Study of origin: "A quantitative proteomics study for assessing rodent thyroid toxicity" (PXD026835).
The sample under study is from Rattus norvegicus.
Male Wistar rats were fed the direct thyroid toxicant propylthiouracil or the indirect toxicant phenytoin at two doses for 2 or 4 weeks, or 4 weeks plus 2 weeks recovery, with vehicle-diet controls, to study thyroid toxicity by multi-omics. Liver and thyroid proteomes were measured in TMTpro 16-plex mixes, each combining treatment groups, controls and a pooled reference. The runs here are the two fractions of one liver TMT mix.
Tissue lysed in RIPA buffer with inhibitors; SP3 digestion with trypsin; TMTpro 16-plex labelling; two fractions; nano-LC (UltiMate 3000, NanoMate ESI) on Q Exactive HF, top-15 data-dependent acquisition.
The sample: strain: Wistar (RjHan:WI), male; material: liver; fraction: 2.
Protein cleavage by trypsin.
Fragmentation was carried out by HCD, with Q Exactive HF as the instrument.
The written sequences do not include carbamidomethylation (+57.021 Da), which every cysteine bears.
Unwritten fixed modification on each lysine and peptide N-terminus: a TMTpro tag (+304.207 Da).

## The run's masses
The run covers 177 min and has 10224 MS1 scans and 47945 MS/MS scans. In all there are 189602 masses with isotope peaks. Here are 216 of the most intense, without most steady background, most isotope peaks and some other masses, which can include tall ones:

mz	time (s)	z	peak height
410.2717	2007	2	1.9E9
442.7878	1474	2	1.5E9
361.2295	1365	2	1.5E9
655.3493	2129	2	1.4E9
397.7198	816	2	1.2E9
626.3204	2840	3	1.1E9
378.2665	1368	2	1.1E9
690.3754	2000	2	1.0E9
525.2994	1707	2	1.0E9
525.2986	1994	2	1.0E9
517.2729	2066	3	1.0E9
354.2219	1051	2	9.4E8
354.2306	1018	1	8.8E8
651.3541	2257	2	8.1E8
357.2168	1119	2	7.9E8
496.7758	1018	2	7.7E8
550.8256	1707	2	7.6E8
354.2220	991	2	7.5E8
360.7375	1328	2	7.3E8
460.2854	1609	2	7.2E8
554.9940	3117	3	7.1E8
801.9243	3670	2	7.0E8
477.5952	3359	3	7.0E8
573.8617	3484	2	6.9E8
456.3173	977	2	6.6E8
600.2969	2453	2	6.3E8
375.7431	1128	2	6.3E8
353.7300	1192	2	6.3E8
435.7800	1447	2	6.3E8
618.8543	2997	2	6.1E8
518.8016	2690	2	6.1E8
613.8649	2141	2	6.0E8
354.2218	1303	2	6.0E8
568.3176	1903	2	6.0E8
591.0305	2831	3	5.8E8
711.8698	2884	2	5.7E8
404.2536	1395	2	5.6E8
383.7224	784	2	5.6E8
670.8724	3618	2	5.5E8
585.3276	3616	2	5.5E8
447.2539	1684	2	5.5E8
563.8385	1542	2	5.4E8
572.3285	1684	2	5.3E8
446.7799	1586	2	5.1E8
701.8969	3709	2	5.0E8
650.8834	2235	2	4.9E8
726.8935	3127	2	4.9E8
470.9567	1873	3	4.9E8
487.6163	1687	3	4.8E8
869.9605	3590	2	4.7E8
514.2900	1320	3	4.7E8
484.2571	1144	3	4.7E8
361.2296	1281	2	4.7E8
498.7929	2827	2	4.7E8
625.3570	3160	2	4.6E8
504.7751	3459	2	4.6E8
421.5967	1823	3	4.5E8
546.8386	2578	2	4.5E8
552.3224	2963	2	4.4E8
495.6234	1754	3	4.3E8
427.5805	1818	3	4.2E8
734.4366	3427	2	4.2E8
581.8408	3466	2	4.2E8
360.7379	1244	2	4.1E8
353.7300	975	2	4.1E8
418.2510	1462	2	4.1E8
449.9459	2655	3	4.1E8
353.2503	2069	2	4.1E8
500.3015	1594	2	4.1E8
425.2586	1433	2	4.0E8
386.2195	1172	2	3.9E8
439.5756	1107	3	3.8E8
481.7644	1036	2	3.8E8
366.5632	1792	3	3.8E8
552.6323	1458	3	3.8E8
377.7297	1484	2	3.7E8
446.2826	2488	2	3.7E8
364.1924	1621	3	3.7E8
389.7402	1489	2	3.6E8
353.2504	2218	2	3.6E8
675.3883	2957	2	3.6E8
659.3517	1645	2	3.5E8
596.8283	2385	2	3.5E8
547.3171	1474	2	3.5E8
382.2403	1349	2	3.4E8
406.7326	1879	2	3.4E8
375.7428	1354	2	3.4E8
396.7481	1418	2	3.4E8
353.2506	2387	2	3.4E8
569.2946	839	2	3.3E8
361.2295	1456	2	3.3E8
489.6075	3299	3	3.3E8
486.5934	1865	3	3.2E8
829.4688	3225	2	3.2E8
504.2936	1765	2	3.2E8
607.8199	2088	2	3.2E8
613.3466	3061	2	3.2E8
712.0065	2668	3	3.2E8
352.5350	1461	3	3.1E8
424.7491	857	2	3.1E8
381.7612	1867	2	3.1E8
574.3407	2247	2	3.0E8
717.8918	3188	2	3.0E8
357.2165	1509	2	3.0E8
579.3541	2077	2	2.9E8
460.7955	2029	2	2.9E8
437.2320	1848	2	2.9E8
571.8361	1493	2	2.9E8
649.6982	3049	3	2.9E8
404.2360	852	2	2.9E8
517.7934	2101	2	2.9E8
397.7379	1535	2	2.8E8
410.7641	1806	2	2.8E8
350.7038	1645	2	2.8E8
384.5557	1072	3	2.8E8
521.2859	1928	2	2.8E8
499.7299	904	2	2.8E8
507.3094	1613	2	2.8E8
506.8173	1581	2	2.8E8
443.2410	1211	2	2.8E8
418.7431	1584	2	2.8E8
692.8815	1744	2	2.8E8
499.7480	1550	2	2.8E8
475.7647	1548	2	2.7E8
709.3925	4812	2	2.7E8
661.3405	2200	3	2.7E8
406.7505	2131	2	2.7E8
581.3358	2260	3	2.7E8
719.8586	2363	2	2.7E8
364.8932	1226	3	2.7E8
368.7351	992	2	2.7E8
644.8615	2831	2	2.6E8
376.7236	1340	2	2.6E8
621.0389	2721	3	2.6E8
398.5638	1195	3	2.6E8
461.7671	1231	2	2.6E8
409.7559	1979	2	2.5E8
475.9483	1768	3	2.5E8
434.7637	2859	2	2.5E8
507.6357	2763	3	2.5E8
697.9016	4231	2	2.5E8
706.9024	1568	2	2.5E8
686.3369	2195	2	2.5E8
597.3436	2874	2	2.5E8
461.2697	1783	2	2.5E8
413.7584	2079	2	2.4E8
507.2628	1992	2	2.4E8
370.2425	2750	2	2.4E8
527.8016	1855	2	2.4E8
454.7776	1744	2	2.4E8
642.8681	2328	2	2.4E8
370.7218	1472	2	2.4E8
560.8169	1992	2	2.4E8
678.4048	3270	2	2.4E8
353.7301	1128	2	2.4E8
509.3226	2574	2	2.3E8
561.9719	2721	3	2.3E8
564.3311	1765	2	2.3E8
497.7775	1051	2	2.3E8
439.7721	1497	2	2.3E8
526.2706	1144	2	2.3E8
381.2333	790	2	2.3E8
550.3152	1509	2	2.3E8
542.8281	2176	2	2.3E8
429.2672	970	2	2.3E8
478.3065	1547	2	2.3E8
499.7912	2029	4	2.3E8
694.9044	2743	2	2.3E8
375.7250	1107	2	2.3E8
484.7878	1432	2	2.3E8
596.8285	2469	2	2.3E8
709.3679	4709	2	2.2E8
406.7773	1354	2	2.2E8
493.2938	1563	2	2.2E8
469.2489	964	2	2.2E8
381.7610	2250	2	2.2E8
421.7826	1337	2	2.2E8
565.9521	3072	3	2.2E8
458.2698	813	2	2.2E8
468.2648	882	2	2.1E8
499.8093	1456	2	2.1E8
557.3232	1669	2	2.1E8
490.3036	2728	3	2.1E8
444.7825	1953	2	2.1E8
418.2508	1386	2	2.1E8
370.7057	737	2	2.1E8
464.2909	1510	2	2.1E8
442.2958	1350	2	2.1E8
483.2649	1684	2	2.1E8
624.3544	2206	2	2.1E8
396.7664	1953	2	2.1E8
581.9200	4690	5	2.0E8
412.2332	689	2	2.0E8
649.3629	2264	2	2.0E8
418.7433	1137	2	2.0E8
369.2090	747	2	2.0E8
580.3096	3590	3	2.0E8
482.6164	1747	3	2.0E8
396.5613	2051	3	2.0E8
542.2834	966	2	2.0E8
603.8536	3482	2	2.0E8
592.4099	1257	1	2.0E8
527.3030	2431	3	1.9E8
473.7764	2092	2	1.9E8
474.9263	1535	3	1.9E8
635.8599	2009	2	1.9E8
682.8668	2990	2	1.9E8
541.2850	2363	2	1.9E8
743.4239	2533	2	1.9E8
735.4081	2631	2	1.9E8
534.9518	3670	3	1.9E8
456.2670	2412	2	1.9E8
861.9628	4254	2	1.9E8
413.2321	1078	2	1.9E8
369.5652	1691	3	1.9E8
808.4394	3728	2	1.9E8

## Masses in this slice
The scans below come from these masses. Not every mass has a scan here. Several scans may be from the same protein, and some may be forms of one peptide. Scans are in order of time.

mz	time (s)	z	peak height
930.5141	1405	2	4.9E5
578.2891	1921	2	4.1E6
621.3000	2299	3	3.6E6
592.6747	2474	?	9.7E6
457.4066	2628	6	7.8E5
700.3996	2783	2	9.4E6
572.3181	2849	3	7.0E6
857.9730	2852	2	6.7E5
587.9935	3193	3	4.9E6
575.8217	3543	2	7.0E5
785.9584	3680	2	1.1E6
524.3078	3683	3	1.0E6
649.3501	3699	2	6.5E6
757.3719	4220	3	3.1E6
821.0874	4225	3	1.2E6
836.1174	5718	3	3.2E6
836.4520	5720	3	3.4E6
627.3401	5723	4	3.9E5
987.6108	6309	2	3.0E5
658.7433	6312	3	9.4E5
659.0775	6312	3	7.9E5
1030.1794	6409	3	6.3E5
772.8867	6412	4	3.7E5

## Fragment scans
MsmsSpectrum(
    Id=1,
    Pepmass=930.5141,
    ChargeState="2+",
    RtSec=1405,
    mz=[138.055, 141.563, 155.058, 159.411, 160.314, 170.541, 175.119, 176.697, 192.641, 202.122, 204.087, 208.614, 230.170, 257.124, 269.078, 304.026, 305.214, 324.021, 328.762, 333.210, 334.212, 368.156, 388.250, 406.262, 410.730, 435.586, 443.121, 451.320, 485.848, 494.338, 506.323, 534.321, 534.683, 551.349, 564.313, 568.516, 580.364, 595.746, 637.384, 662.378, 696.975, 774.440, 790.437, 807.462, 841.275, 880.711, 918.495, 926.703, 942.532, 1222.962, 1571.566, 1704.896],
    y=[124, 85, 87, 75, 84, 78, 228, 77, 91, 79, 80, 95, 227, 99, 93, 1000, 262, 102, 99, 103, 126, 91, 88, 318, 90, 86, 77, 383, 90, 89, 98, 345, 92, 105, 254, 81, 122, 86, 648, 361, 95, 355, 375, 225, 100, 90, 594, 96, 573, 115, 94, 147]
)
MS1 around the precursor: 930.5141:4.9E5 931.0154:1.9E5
Candidate sequences: {"TQQQQPAHGEK": "very high, 99%"}
Peaks accounted for: 451.320: y1, 580.364: y2, 637.384: y3, 774.440: y4, 942.532: y6, 406.262: b1, 534.321: b2, 662.378: b3, 790.437: b4, 918.495: b5, 506.323: a2, 257.124: internal QQ, 305.214: cleaved tag

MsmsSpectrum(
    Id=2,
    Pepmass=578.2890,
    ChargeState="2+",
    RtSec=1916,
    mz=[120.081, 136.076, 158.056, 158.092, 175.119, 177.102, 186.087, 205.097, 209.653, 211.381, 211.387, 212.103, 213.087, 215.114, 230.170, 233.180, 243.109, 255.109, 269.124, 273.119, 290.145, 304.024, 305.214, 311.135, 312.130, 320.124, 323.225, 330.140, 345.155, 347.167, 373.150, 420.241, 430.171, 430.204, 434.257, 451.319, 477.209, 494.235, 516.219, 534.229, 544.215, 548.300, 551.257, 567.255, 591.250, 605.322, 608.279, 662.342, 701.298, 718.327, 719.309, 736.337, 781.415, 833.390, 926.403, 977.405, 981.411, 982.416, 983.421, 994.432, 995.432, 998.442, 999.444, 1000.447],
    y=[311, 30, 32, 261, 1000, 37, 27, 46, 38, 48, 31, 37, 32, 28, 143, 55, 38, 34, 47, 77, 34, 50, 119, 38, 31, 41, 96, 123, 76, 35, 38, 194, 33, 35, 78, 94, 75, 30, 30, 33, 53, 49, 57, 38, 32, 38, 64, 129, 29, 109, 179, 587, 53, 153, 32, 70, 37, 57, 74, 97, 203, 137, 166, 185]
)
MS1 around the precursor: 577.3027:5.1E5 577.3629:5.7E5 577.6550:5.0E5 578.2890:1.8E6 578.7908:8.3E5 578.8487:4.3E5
Candidate sequences: {"DQGGFGDR": "very high, 99%"}
Peaks accounted for: 175.119: y1, 290.145: y2, 347.167: y3, 494.235: y4, 551.257: y5, 608.279: y6, 736.337: y7, 420.241: b1, 548.300: b2, 605.322: b3, 662.342: b4, 158.092: y1-NH3, 273.119: y2-NH3, 330.140: y3-NH3, 477.209: y4-NH3, 534.229: y5-NH3, 591.250: y6-NH3, 718.327: y7-H2O, 719.309: y7-NH3, 177.102: internal GF-CO, 186.087: internal QG, 205.097: internal GF, 243.109: internal QGG, 320.124: internal FGD, 120.081: F immonium, 305.214: cleaved tag

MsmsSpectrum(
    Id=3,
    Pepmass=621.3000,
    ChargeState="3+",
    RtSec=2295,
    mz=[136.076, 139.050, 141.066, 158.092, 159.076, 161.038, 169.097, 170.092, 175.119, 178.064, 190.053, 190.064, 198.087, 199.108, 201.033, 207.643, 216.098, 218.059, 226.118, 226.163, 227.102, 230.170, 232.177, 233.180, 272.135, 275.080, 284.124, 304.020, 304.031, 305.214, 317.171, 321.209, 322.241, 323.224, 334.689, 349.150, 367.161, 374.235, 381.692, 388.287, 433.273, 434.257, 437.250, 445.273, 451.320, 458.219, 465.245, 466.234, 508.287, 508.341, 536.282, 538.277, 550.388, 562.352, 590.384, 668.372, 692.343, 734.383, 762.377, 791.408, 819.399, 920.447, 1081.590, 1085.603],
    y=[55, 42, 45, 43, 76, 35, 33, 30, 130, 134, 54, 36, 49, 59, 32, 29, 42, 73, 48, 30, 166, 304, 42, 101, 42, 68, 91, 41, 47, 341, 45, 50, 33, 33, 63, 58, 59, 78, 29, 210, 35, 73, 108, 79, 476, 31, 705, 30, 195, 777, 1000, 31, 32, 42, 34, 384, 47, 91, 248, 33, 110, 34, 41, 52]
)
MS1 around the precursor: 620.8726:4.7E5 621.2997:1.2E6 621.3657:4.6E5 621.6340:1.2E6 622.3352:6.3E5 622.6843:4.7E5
Candidate sequences: {"CAPEGTGGCCGK": "very high, 99%"}
Peaks accounted for: 451.320: y1, 226.163: y1²⁺, 508.341: y2, 668.372: y3, 334.689: y3²⁺, 465.245: b1, 536.282: b2, 762.377: b4, 819.399: b5, 920.447: b6, 437.250: a1, 508.287: a2, 734.383: a4, 791.408: a5, 141.066: internal GT-H2O, 159.076: internal GT, 169.097: internal AP, 190.064: internal GC-CO, 198.087: internal GTG-H2O, 199.108: internal PE-CO, 216.098: internal GTG, 218.059: internal GC, 227.102: internal PE, 275.080: internal GGC, 284.124: internal PEG, 305.214: cleaved tag

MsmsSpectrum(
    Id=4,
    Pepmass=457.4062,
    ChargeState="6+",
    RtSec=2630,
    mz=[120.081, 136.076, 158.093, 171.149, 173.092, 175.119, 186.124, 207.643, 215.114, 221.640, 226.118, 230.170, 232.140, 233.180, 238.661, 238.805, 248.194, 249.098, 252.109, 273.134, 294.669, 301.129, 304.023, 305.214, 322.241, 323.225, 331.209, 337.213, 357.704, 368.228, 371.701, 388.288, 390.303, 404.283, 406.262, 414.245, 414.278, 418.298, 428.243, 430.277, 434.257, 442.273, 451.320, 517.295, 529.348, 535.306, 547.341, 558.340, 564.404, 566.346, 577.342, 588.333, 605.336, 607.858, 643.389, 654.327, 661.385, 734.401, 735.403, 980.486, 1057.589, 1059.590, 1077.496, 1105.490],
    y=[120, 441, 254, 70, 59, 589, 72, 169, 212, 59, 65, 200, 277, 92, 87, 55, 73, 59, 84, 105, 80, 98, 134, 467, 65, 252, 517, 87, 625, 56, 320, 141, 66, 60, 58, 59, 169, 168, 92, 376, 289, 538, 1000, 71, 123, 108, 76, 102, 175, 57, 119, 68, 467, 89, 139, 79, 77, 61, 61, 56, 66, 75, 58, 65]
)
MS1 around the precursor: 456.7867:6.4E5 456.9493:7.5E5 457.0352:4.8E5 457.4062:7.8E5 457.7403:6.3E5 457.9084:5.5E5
Candidate sequences: {"HYHLSSQERPQYEHNVVVGR": "very high, 99%"}
Peaks accounted for: 175.119: y1, 232.140: y2, 331.209: y3, 430.277: y4, 529.348: y5, 643.389: y6, 442.273: b1, 221.640: b1²⁺, 605.336: b2, 371.701: b3²⁺, 428.243: b4²⁺, 980.486: b13²⁺, 158.093: y1-NH3, 215.114: y2-NH3, 414.278: a1, 577.342: a2, 226.118: internal PQ, 252.109: internal HN, 273.134: internal YH-CO, 301.129: internal YH, 136.076: Y immonium, 305.214: cleaved tag

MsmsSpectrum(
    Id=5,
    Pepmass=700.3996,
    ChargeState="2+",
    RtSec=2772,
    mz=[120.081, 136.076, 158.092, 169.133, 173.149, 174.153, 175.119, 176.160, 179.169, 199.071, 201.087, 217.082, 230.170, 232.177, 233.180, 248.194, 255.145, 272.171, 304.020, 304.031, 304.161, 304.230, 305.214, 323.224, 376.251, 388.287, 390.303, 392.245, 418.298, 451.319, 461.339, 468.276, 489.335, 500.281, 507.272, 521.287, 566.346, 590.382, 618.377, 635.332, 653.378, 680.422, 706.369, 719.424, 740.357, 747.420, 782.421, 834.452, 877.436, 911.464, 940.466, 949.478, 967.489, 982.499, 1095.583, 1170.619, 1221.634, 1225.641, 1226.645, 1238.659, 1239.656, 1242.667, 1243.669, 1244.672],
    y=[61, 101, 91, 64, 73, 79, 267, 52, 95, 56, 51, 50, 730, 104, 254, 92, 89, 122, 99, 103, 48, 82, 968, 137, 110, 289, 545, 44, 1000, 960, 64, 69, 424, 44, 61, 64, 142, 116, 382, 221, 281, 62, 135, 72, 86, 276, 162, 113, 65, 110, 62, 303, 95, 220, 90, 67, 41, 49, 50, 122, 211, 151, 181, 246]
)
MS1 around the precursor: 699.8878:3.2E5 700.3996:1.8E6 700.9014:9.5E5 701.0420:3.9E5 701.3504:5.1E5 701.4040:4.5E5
Candidate sequences: {"LAEESDK": "very high, 99%"}
Peaks accounted for: 451.319: y1, 566.346: y2, 653.378: y3, 782.421: y4, 911.464: y5, 982.499: y6, 418.298: b1, 489.335: b2, 618.377: b3, 747.420: b4, 834.452: b5, 949.478: b6, 390.303: a1, 461.339: a2, 590.382: a3, 719.424: a4, 199.071: internal ES-H2O, 201.087: internal AE, 217.082: internal ES, 305.214: cleaved tag

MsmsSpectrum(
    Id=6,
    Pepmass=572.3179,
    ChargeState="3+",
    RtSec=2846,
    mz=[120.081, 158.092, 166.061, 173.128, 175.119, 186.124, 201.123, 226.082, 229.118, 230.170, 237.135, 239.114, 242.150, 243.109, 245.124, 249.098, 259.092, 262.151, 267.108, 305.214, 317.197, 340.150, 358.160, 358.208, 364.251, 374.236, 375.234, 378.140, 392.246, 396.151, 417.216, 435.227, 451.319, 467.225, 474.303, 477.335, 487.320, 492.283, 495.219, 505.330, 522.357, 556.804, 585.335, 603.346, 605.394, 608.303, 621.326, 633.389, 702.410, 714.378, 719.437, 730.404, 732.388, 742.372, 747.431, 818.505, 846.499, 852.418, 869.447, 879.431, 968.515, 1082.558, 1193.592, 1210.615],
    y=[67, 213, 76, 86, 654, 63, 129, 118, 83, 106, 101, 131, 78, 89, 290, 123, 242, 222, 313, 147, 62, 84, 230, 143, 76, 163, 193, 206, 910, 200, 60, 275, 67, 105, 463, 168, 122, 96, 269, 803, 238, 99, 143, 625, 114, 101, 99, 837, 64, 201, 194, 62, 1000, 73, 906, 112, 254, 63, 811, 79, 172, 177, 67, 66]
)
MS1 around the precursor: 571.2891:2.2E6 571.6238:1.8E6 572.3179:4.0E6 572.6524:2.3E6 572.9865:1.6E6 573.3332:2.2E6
Candidate sequences: {"SLQNVHEEVISR": "very high, 99%"}
Peaks accounted for: 175.119: y1, 262.151: y2, 375.234: y3, 474.303: y4, 603.346: y5, 732.388: y6, 869.447: y7, 435.227: y7²⁺, 968.515: y8, 1082.558: y9, 1210.615: y10, 392.246: b1, 505.330: b2, 633.389: b3, 747.431: b4, 846.499: b5, 492.283: b6²⁺, 556.804: b7²⁺, 621.326: b8²⁺, 158.092: y1-NH3, 245.124: y2-NH3, 358.208: y3-NH3, 585.335: y5-H2O, 714.378: y6-H2O, 852.418: y7-NH3, 1193.592: y10-NH3, 487.320: b2-H2O, 730.404: b4-NH3, 364.251: a1, 477.335: a2, 605.394: a3, 719.437: a4, 818.505: a5, 173.128: internal IS-CO, 201.123: internal IS, 229.118: internal EV, 237.135: internal VH, 239.114: internal HE-CO, 242.150: internal LQ, 243.109: internal QN, 249.098: internal HE-H2O, 259.092: internal EE, 267.108: internal HE, 340.150: internal EEV-H2O, 358.160: internal EEV, 378.140: internal HEE-H2O, 396.151: internal HEE, 495.219: internal VHEE, 305.214: cleaved tag

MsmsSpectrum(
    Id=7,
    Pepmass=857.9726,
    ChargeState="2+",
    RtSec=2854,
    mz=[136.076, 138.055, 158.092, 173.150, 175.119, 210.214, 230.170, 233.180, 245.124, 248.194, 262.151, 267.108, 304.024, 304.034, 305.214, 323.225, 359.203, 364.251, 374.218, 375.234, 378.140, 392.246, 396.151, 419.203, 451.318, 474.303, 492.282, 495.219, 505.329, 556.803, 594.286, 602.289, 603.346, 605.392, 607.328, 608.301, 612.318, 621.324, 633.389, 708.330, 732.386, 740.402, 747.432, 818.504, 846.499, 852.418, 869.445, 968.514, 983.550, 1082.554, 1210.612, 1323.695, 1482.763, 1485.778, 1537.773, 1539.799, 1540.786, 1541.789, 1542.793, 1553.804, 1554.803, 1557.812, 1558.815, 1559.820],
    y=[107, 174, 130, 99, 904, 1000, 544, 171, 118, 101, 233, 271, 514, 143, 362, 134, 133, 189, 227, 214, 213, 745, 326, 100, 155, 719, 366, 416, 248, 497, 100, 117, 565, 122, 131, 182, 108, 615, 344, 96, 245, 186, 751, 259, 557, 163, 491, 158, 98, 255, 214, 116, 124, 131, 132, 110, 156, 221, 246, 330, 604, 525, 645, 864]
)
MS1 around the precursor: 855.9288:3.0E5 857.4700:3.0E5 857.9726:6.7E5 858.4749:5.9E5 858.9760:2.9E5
Same neutral mass as scan 6, at another charge and at about the same time. Shared peaks include scan 6's y3, y4, y5, y6, y7, y8, y9 and y10.
Candidate sequences: {"SLQNVHEEVISR": "very high, 99%"}
Peaks accounted for: 175.119: y1, 262.151: y2, 375.234: y3, 474.303: y4, 603.346: y5, 732.386: y6, 869.445: y7, 968.514: y8, 1082.554: y9, 1210.612: y10, 1323.695: y11, 392.246: b1, 505.329: b2, 633.389: b3, 747.432: b4, 846.499: b5, 983.550: b6, 492.282: b6²⁺, 556.803: b7²⁺, 621.324: b8²⁺, 158.092: y1-NH3, 245.124: y2-NH3, 852.418: y7-NH3, 612.318: b8-H2O²⁺, 364.251: a1, 605.392: a3, 818.504: a5, 267.108: internal HE, 378.140: internal HEE-H2O, 396.151: internal HEE, 495.219: internal VHEE, 305.214: cleaved tag

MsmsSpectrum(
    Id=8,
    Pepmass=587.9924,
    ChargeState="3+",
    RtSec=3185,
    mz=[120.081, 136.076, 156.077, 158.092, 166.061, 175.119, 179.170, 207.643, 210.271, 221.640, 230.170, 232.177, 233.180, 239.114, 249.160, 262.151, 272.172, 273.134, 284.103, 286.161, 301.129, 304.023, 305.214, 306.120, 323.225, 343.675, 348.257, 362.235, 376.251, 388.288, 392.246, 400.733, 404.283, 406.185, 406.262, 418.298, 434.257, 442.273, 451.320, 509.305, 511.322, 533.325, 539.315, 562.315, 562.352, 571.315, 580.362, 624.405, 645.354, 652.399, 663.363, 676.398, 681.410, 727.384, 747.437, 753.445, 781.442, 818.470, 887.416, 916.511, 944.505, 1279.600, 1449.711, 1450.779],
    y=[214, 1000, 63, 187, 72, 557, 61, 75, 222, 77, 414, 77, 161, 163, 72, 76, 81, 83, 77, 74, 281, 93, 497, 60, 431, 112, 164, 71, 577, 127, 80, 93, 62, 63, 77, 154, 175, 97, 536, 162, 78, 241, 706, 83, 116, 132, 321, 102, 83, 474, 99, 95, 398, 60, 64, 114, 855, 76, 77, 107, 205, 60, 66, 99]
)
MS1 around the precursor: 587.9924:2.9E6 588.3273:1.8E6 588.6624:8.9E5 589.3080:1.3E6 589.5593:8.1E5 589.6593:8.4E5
Candidate sequences: {"AYLEYHTEK": "very high, 99%"}
Peaks accounted for: 451.320: y1, 580.362: y2, 681.410: y3, 818.470: y4, 376.251: b1, 539.315: b2, 652.399: b3, 781.442: b4, 944.505: b5, 562.352: y2-H2O, 400.733: y4-H2O²⁺, 348.257: a1, 511.322: a2, 624.405: a3, 753.445: a4, 916.511: a5, 239.114: internal HT, 273.134: internal YH-CO, 301.129: internal YH, 136.076: Y immonium, 305.214: cleaved tag

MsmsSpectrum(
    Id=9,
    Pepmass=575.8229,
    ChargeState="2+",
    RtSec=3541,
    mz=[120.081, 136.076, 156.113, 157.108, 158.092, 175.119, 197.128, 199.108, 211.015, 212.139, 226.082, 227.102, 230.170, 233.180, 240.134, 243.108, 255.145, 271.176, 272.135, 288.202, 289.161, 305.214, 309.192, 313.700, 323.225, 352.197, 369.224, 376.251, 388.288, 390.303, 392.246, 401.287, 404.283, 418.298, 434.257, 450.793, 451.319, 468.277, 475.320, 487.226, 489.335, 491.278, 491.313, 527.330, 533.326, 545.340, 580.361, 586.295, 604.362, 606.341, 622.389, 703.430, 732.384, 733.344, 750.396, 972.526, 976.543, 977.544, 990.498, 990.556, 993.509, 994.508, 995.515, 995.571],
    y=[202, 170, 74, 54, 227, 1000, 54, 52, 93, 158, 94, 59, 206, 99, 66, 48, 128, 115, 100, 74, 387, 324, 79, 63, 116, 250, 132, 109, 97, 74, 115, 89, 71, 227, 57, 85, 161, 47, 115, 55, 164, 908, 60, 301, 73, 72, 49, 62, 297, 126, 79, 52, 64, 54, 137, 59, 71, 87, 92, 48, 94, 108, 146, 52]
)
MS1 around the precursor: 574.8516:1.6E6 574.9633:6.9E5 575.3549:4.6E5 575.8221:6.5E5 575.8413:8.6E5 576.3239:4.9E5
Candidate sequences: {"IGFCPPR": "high, 90%"}
Peaks accounted for: 175.119: y1, 369.224: y3, 733.344: y6, 418.298: b1, 475.320: b2, 622.389: b3, 157.108: y1-H2O, 158.092: y1-NH3, 255.145: y2-NH3, 352.197: y3-NH3, 390.303: a1, 120.081: F immonium, 305.214: cleaved tag

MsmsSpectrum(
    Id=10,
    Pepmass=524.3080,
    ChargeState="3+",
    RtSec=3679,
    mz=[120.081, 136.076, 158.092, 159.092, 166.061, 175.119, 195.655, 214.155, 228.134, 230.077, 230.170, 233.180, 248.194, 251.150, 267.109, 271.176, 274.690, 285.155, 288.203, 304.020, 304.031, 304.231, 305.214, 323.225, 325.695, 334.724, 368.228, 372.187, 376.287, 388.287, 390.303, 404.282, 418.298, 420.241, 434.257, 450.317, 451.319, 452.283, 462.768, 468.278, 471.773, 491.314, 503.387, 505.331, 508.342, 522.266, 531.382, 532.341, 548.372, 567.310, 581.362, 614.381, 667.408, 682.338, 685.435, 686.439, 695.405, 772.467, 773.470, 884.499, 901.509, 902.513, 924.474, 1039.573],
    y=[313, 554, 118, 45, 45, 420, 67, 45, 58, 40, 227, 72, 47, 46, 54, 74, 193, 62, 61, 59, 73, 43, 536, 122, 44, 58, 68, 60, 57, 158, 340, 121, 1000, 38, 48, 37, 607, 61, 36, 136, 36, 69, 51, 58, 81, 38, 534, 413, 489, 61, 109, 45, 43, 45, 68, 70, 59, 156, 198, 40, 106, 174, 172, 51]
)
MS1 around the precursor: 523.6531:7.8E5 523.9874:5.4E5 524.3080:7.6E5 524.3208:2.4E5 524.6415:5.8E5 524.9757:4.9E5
Candidate sequences: {"INYGGDVPK": "very high, 99%"}
Peaks accounted for: 451.319: y1, 548.372: y2, 274.690: y2²⁺, 1039.573: y7, 418.298: b1, 532.341: b2, 695.405: b3, 924.474: b6, 390.303: a1, 667.408: a3, 230.077: internal GGD, 136.076: Y immonium, 305.214: cleaved tag

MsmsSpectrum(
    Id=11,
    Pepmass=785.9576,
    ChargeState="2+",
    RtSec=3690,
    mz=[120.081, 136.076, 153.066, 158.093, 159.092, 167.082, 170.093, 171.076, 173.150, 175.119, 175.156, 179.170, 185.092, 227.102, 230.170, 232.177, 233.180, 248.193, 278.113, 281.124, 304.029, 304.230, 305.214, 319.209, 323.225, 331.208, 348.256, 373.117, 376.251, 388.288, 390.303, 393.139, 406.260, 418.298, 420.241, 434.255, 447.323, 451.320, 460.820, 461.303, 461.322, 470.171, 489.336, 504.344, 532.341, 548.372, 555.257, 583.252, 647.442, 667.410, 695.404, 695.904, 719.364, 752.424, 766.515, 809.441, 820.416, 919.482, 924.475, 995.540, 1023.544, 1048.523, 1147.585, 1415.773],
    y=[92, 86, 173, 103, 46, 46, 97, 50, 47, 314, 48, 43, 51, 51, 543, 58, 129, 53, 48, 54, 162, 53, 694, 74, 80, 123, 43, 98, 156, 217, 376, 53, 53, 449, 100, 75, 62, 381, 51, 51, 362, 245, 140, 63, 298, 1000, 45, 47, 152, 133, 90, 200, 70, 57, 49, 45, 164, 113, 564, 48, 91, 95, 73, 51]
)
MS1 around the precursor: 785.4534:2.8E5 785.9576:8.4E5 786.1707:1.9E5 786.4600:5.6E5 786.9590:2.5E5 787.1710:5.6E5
Same neutral mass as scan 10, in a different charge state and at about the same time. The peaks in common include scan 10's b1, b2, b3, b6, y1 and y2.
Candidate sequences: {"INYGGDVPK": "very high, 99%"}
Peaks accounted for: 451.320: y1, 548.372: y2, 647.442: y3, 418.298: b1, 532.341: b2, 695.404: b3, 752.424: b4, 809.441: b5, 924.475: b6, 1023.544: b7, 390.303: a1, 504.344: a2, 667.410: a3, 278.113: internal YGG, 393.139: internal YGGD, 136.076: Y immonium, 305.214: cleaved tag

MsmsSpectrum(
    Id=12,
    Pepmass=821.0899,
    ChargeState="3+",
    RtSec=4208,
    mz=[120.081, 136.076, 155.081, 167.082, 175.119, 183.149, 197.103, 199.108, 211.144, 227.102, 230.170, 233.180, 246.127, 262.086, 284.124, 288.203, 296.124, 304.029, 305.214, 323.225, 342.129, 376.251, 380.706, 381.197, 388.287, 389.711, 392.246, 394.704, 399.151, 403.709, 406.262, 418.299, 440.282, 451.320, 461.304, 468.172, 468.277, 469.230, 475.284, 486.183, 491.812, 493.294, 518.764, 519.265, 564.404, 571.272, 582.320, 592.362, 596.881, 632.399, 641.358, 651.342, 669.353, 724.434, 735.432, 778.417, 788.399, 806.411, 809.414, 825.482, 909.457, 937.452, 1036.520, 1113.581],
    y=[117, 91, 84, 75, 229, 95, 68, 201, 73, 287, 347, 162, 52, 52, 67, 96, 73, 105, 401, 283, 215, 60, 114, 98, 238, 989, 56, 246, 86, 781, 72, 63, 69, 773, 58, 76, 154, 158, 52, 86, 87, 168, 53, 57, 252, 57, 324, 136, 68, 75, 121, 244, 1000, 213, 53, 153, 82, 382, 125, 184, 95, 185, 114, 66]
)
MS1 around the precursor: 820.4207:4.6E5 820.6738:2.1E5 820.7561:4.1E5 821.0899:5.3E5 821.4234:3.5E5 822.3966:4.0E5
Candidate sequences: {"YNSHMVPEDGSLTCLK picked at isotope +2": "very high, 99%"}
Peaks accounted for: 451.320: y1, 564.404: y2, 724.434: y3, 825.482: y4, 468.277: b1, 582.320: b2, 669.353: b3, 806.411: b4, 403.709: b4²⁺, 937.452: b5, 469.230: b5²⁺, 1036.520: b6, 518.764: b6²⁺, 651.342: b3-H2O, 788.399: b4-H2O, 394.704: b4-H2O²⁺, 440.282: a1, 641.358: a3, 778.417: a4, 909.457: a5, 199.108: internal PE-CO, 227.102: internal PE, 262.086: internal TC, 342.129: internal PED, 399.151: internal PEDG, 486.183: internal PEDGS, 136.076: Y immonium, 305.214: cleaved tag, 519.265: b6²⁺+i

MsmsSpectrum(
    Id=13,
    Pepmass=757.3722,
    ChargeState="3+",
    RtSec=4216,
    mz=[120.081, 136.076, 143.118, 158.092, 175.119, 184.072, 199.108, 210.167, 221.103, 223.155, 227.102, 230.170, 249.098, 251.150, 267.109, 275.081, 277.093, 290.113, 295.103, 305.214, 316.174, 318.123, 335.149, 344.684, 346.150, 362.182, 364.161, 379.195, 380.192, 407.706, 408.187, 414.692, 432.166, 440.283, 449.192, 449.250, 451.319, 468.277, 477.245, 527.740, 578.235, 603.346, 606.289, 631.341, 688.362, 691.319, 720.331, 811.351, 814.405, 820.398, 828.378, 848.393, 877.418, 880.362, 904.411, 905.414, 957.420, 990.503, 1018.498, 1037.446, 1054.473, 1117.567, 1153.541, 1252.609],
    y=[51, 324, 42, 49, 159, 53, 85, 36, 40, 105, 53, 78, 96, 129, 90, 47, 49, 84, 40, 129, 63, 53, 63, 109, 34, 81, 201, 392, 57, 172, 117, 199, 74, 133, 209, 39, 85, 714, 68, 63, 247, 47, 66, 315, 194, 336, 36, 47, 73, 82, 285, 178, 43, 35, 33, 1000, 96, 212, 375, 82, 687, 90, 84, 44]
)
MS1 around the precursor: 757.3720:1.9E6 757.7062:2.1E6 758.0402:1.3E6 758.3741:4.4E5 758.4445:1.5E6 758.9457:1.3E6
Candidate sequences: {"YYGCGLVVPEHLENCR": "very high, 99%"}
Peaks accounted for: 175.119: y1, 335.149: y2, 449.192: y3, 578.235: y4, 691.319: y5, 828.378: y6, 414.692: y6²⁺, 957.420: y7, 1054.473: y8, 527.740: y8²⁺, 1153.541: y9, 1252.609: y10, 468.277: b1, 631.341: b2, 688.362: b3, 848.393: b4, 905.414: b5, 1018.498: b6, 1117.567: b7, 158.092: y1-NH3, 318.123: y2-NH3, 432.166: y3-NH3, 811.351: y6-NH3, 1037.446: y8-NH3, 440.283: a1, 603.346: a2, 820.398: a4, 877.418: a5, 990.503: a6, 199.108: internal PE-CO, 223.155: internal HL-CO, 227.102: internal PE, 249.098: internal EH-H2O, 251.150: internal HL, 267.109: internal EH, 275.081: internal NC, 346.150: internal PEH-H2O, 362.182: internal EHL-H2O, 364.161: internal PEH, 380.192: internal EHL, 477.245: internal PEHL, 606.289: internal PEHLE, 720.331: internal PEHLEN, 136.076: Y immonium, 305.214: cleaved tag

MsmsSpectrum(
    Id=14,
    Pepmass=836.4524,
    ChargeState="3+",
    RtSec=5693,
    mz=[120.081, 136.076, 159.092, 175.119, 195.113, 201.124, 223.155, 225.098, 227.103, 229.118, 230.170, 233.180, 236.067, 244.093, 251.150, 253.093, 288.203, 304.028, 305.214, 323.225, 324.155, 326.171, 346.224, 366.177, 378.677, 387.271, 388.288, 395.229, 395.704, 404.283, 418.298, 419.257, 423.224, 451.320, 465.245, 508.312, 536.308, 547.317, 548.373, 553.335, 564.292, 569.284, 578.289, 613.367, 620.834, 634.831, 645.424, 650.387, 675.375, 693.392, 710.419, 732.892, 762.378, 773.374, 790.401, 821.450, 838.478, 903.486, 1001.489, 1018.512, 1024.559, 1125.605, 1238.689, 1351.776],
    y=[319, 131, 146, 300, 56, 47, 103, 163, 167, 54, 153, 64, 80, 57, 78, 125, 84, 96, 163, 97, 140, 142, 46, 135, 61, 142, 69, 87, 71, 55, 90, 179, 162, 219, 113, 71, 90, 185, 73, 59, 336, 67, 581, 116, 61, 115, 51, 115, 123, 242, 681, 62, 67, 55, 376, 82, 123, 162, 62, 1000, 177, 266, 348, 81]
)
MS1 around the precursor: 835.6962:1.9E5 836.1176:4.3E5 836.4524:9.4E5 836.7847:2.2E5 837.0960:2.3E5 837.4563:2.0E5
Candidate sequences: {"NQQDLDHILTWQPPEVIR picked at isotope +1": "very high, 99%"}
Peaks accounted for: 175.119: y1, 288.203: y2, 387.271: y3, 613.367: y5, 710.419: y6, 838.478: y7, 1024.559: y8, 1125.605: y9, 1238.689: y10, 1351.776: y11, 419.257: b1, 547.317: b2, 675.375: b3, 790.401: b4, 903.486: b5, 1018.512: b6, 578.289: b7²⁺, 634.831: b8²⁺, 693.392: y6-NH3, 821.450: y7-NH3, 773.374: b4-NH3, 1001.489: b6-NH3, 569.284: b7-H2O²⁺, 732.892: b10-H2O²⁺, 195.113: internal PP, 201.124: internal DL-CO, 223.155: internal HI-CO, 225.098: internal DH-CO, 227.103: internal PE, 229.118: internal DL, 244.093: internal QD, 251.150: internal HI, 253.093: internal DH, 324.155: internal PPE, 326.171: internal PEV, 366.177: internal LDH, 423.224: internal PPEV, 536.308: internal PPEVI, 159.092: W immonium, 305.214: cleaved tag

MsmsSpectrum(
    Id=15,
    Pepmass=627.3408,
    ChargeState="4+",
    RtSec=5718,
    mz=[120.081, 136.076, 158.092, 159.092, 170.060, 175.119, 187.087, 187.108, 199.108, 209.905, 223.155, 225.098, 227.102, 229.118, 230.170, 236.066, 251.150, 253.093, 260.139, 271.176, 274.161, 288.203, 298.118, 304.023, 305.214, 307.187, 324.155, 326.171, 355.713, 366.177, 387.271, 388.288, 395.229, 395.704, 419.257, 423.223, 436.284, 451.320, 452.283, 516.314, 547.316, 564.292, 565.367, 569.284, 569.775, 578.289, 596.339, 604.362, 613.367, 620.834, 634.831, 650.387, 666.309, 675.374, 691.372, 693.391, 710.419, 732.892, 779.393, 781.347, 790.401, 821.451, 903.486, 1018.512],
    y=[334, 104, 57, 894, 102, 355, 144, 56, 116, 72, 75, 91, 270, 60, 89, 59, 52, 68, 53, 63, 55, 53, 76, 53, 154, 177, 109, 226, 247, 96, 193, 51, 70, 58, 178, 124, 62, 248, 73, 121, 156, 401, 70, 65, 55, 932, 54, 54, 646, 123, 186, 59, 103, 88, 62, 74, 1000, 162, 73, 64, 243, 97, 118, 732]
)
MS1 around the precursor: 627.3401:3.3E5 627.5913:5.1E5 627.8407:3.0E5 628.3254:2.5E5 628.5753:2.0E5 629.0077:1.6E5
Candidate sequences: {"NQQDLDHILTWQPPEVIR": "very high, 99%"}
Peaks accounted for: 175.119: y1, 288.203: y2, 387.271: y3, 516.314: y4, 613.367: y5, 307.187: y5²⁺, 710.419: y6, 355.713: y6²⁺, 419.257: b1, 547.316: b2, 675.374: b3, 790.401: b4, 903.486: b5, 1018.512: b6, 578.289: b7²⁺, 634.831: b8²⁺, 691.372: b9²⁺, 158.092: y1-NH3, 271.176: y2-NH3, 596.339: y5-NH3, 693.391: y6-NH3, 821.451: y7-NH3, 569.284: b7-H2O²⁺, 569.775: b7-NH3²⁺, 732.892: b10-H2O²⁺, 199.108: internal PE-CO, 223.155: internal HI-CO, 225.098: internal DH-CO, 227.102: internal PE, 229.118: internal DL, 251.150: internal HI, 253.093: internal DH, 324.155: internal PPE, 326.171: internal PEV, 366.177: internal LDH, 423.223: internal PPEV, 159.092: W immonium, 305.214: cleaved tag

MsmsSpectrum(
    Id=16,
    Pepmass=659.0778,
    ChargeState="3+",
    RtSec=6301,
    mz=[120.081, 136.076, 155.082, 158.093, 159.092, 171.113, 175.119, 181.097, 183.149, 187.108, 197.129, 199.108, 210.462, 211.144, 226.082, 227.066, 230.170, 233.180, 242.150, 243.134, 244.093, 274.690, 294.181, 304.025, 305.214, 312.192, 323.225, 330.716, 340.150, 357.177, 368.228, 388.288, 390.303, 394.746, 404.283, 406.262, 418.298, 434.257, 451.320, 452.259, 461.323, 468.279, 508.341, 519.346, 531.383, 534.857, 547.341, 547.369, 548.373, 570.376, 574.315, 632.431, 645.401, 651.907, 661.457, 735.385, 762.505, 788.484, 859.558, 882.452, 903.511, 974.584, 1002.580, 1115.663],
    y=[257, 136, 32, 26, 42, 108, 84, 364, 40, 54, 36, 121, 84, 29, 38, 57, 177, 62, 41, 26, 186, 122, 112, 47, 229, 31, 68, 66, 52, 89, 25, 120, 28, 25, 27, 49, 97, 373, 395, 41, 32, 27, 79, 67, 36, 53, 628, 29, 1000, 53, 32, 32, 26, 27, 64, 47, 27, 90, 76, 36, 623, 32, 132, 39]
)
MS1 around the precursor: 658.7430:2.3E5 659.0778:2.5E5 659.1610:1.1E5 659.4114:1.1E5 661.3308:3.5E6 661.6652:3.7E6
Candidate sequences: {"EILQDVLPTLPK picked at isotope +1": "very high, 99%"}
Peaks accounted for: 451.320: y1, 548.373: y2, 274.690: y2²⁺, 661.457: y3, 762.505: y4, 859.558: y5, 434.257: b1, 547.341: b2, 788.484: b4, 903.511: b5, 1002.580: b6, 1115.663: b7, 406.262: a1, 519.346: a2, 632.431: a3, 974.584: a6, 171.113: internal PT-CO, 181.097: internal PT-H2O, 183.149: internal LP-CO, 199.108: internal PT, 211.144: internal LP, 242.150: internal LQ, 244.093: internal QD, 294.181: internal LPT-H2O, 312.192: internal LPT, 357.177: internal LQD, 305.214: cleaved tag

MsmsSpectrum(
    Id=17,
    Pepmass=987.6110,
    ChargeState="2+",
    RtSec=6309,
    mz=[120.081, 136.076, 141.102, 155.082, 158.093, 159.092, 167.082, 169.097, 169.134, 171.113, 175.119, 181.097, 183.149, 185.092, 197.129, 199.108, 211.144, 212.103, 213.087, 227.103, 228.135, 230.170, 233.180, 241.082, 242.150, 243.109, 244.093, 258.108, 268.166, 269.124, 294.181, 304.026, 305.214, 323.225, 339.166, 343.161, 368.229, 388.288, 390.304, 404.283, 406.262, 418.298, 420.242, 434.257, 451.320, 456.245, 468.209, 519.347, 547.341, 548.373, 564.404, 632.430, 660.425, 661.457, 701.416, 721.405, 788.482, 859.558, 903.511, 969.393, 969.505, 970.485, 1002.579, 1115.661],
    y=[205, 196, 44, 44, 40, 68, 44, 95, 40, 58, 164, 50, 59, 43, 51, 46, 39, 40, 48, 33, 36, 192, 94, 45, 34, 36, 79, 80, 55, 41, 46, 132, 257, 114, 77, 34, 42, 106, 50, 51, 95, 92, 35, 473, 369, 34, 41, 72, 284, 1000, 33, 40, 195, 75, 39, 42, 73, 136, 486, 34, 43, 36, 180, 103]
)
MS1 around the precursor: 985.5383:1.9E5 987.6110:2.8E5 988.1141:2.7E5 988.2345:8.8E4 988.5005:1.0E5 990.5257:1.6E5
Candidate sequences: {"EILQDVLPTLPK": "very high, 99%"}
Peaks accounted for: 451.320: y1, 548.373: y2, 661.457: y3, 859.558: y5, 434.257: b1, 547.341: b2, 660.425: b3, 788.482: b4, 903.511: b5, 1002.579: b6, 1115.661: b7, 406.262: a1, 519.347: a2, 632.430: a3, 171.113: internal PT-CO, 181.097: internal PT-H2O, 183.149: internal LP-CO, 199.108: internal PT, 211.144: internal LP, 242.150: internal LQ, 244.093: internal QD, 343.161: internal QDV, 456.245: internal LQDV, 305.214: cleaved tag

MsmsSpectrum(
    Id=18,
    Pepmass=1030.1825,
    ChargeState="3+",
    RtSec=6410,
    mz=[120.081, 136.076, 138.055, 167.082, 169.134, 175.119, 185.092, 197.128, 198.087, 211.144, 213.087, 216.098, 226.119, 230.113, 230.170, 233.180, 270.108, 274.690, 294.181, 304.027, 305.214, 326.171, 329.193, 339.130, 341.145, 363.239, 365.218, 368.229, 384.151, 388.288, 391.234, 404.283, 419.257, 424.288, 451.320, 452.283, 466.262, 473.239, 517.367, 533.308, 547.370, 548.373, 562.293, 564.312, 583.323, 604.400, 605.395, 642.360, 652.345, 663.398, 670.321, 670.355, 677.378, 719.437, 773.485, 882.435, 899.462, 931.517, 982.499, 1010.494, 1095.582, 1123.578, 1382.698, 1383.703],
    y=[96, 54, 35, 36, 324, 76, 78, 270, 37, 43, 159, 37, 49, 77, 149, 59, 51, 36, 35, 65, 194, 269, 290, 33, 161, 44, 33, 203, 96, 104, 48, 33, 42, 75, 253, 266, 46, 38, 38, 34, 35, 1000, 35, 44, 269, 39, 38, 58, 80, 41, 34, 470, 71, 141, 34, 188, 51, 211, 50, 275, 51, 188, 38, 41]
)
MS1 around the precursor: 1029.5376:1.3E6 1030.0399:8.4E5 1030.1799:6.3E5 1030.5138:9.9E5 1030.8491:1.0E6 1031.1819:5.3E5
Candidate sequences: {"FMSPDQLPVEFGGTMTDPDGNPK": "high, 90%"}
Peaks accounted for: 451.320: y1, 548.373: y2, 274.690: y2²⁺, 719.437: y4, 931.517: y6, 466.262: y6²⁺, 452.283: b1, 583.323: b2, 670.355: b3, 882.435: b5, 1010.494: b6, 1123.578: b7, 652.345: b3-H2O, 424.288: a1, 642.360: a3, 982.499: a6, 1095.582: a7, 167.082: internal SP-H2O, 169.134: internal PV-CO, 185.092: internal SP, 197.128: internal PV, 198.087: internal GGT-H2O, 211.144: internal LP, 213.087: internal PD, 216.098: internal GGT, 270.108: internal PDG, 326.171: internal PVE, 341.145: internal PDQ, 384.151: internal PDGN, 473.239: internal PVEF, 120.081: F immonium, 305.214: cleaved tag

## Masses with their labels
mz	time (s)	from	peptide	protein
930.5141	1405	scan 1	TQQQQPAHGEK	Vars1
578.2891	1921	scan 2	DQGGFGDR	Khsrp
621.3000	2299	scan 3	CAPEGTGGCCGK	As3mt
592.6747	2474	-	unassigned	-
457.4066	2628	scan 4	HYHLSSQERPQYEHNVVVGR	Sec14l4
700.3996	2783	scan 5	LAEESDK	As3mt
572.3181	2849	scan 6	SLQNVHEEVISR	As3mt
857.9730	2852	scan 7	SLQNVHEEVISR	As3mt
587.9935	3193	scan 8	AYLEYHTEK	As3mt
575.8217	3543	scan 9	IGFCPPR	As3mt
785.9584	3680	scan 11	INYGGDVPK	Sec14l4
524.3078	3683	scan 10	INYGGDVPK	Sec14l4
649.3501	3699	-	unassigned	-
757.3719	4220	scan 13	YYGCGLVVPEHLENCR	As3mt
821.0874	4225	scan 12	YNSHMVPEDGSLTCLK picked at isotope +2	Sec14l4
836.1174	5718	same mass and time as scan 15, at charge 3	NQQDLDHILTWQPPEVIR	Sec14l4
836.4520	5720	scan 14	NQQDLDHILTWQPPEVIR picked at isotope +1	Sec14l4
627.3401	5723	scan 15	NQQDLDHILTWQPPEVIR	Sec14l4
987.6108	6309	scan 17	EILQDVLPTLPK	Sec14l4
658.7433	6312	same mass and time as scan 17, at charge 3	EILQDVLPTLPK	Sec14l4
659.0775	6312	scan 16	EILQDVLPTLPK picked at isotope +1	Sec14l4
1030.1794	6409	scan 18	FMSPDQLPVEFGGTMTDPDGNPK	Sec14l4
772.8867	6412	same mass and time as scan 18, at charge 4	FMSPDQLPVEFGGTMTDPDGNPK	Sec14l4

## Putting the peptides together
- Scans 3, 5, 6, 7, 8, 9 and 13: 6 peptides of Arsenite methyltransferase (As3mt, Q8VHT6). These scans cover residues 46-73, 113-121, 223-229, 343-349 and 354-365 of its 369 residues.
- Scans 4, 10, 11, 12, 14, 15, 16, 17 and 18: 6 peptides of SEC14-like lipid binding 4 (Sec14l4, D3ZUU8). These scans cover residues 21-32, 64-81, 231-253, 258-286 and 342-357 of its 412 residues.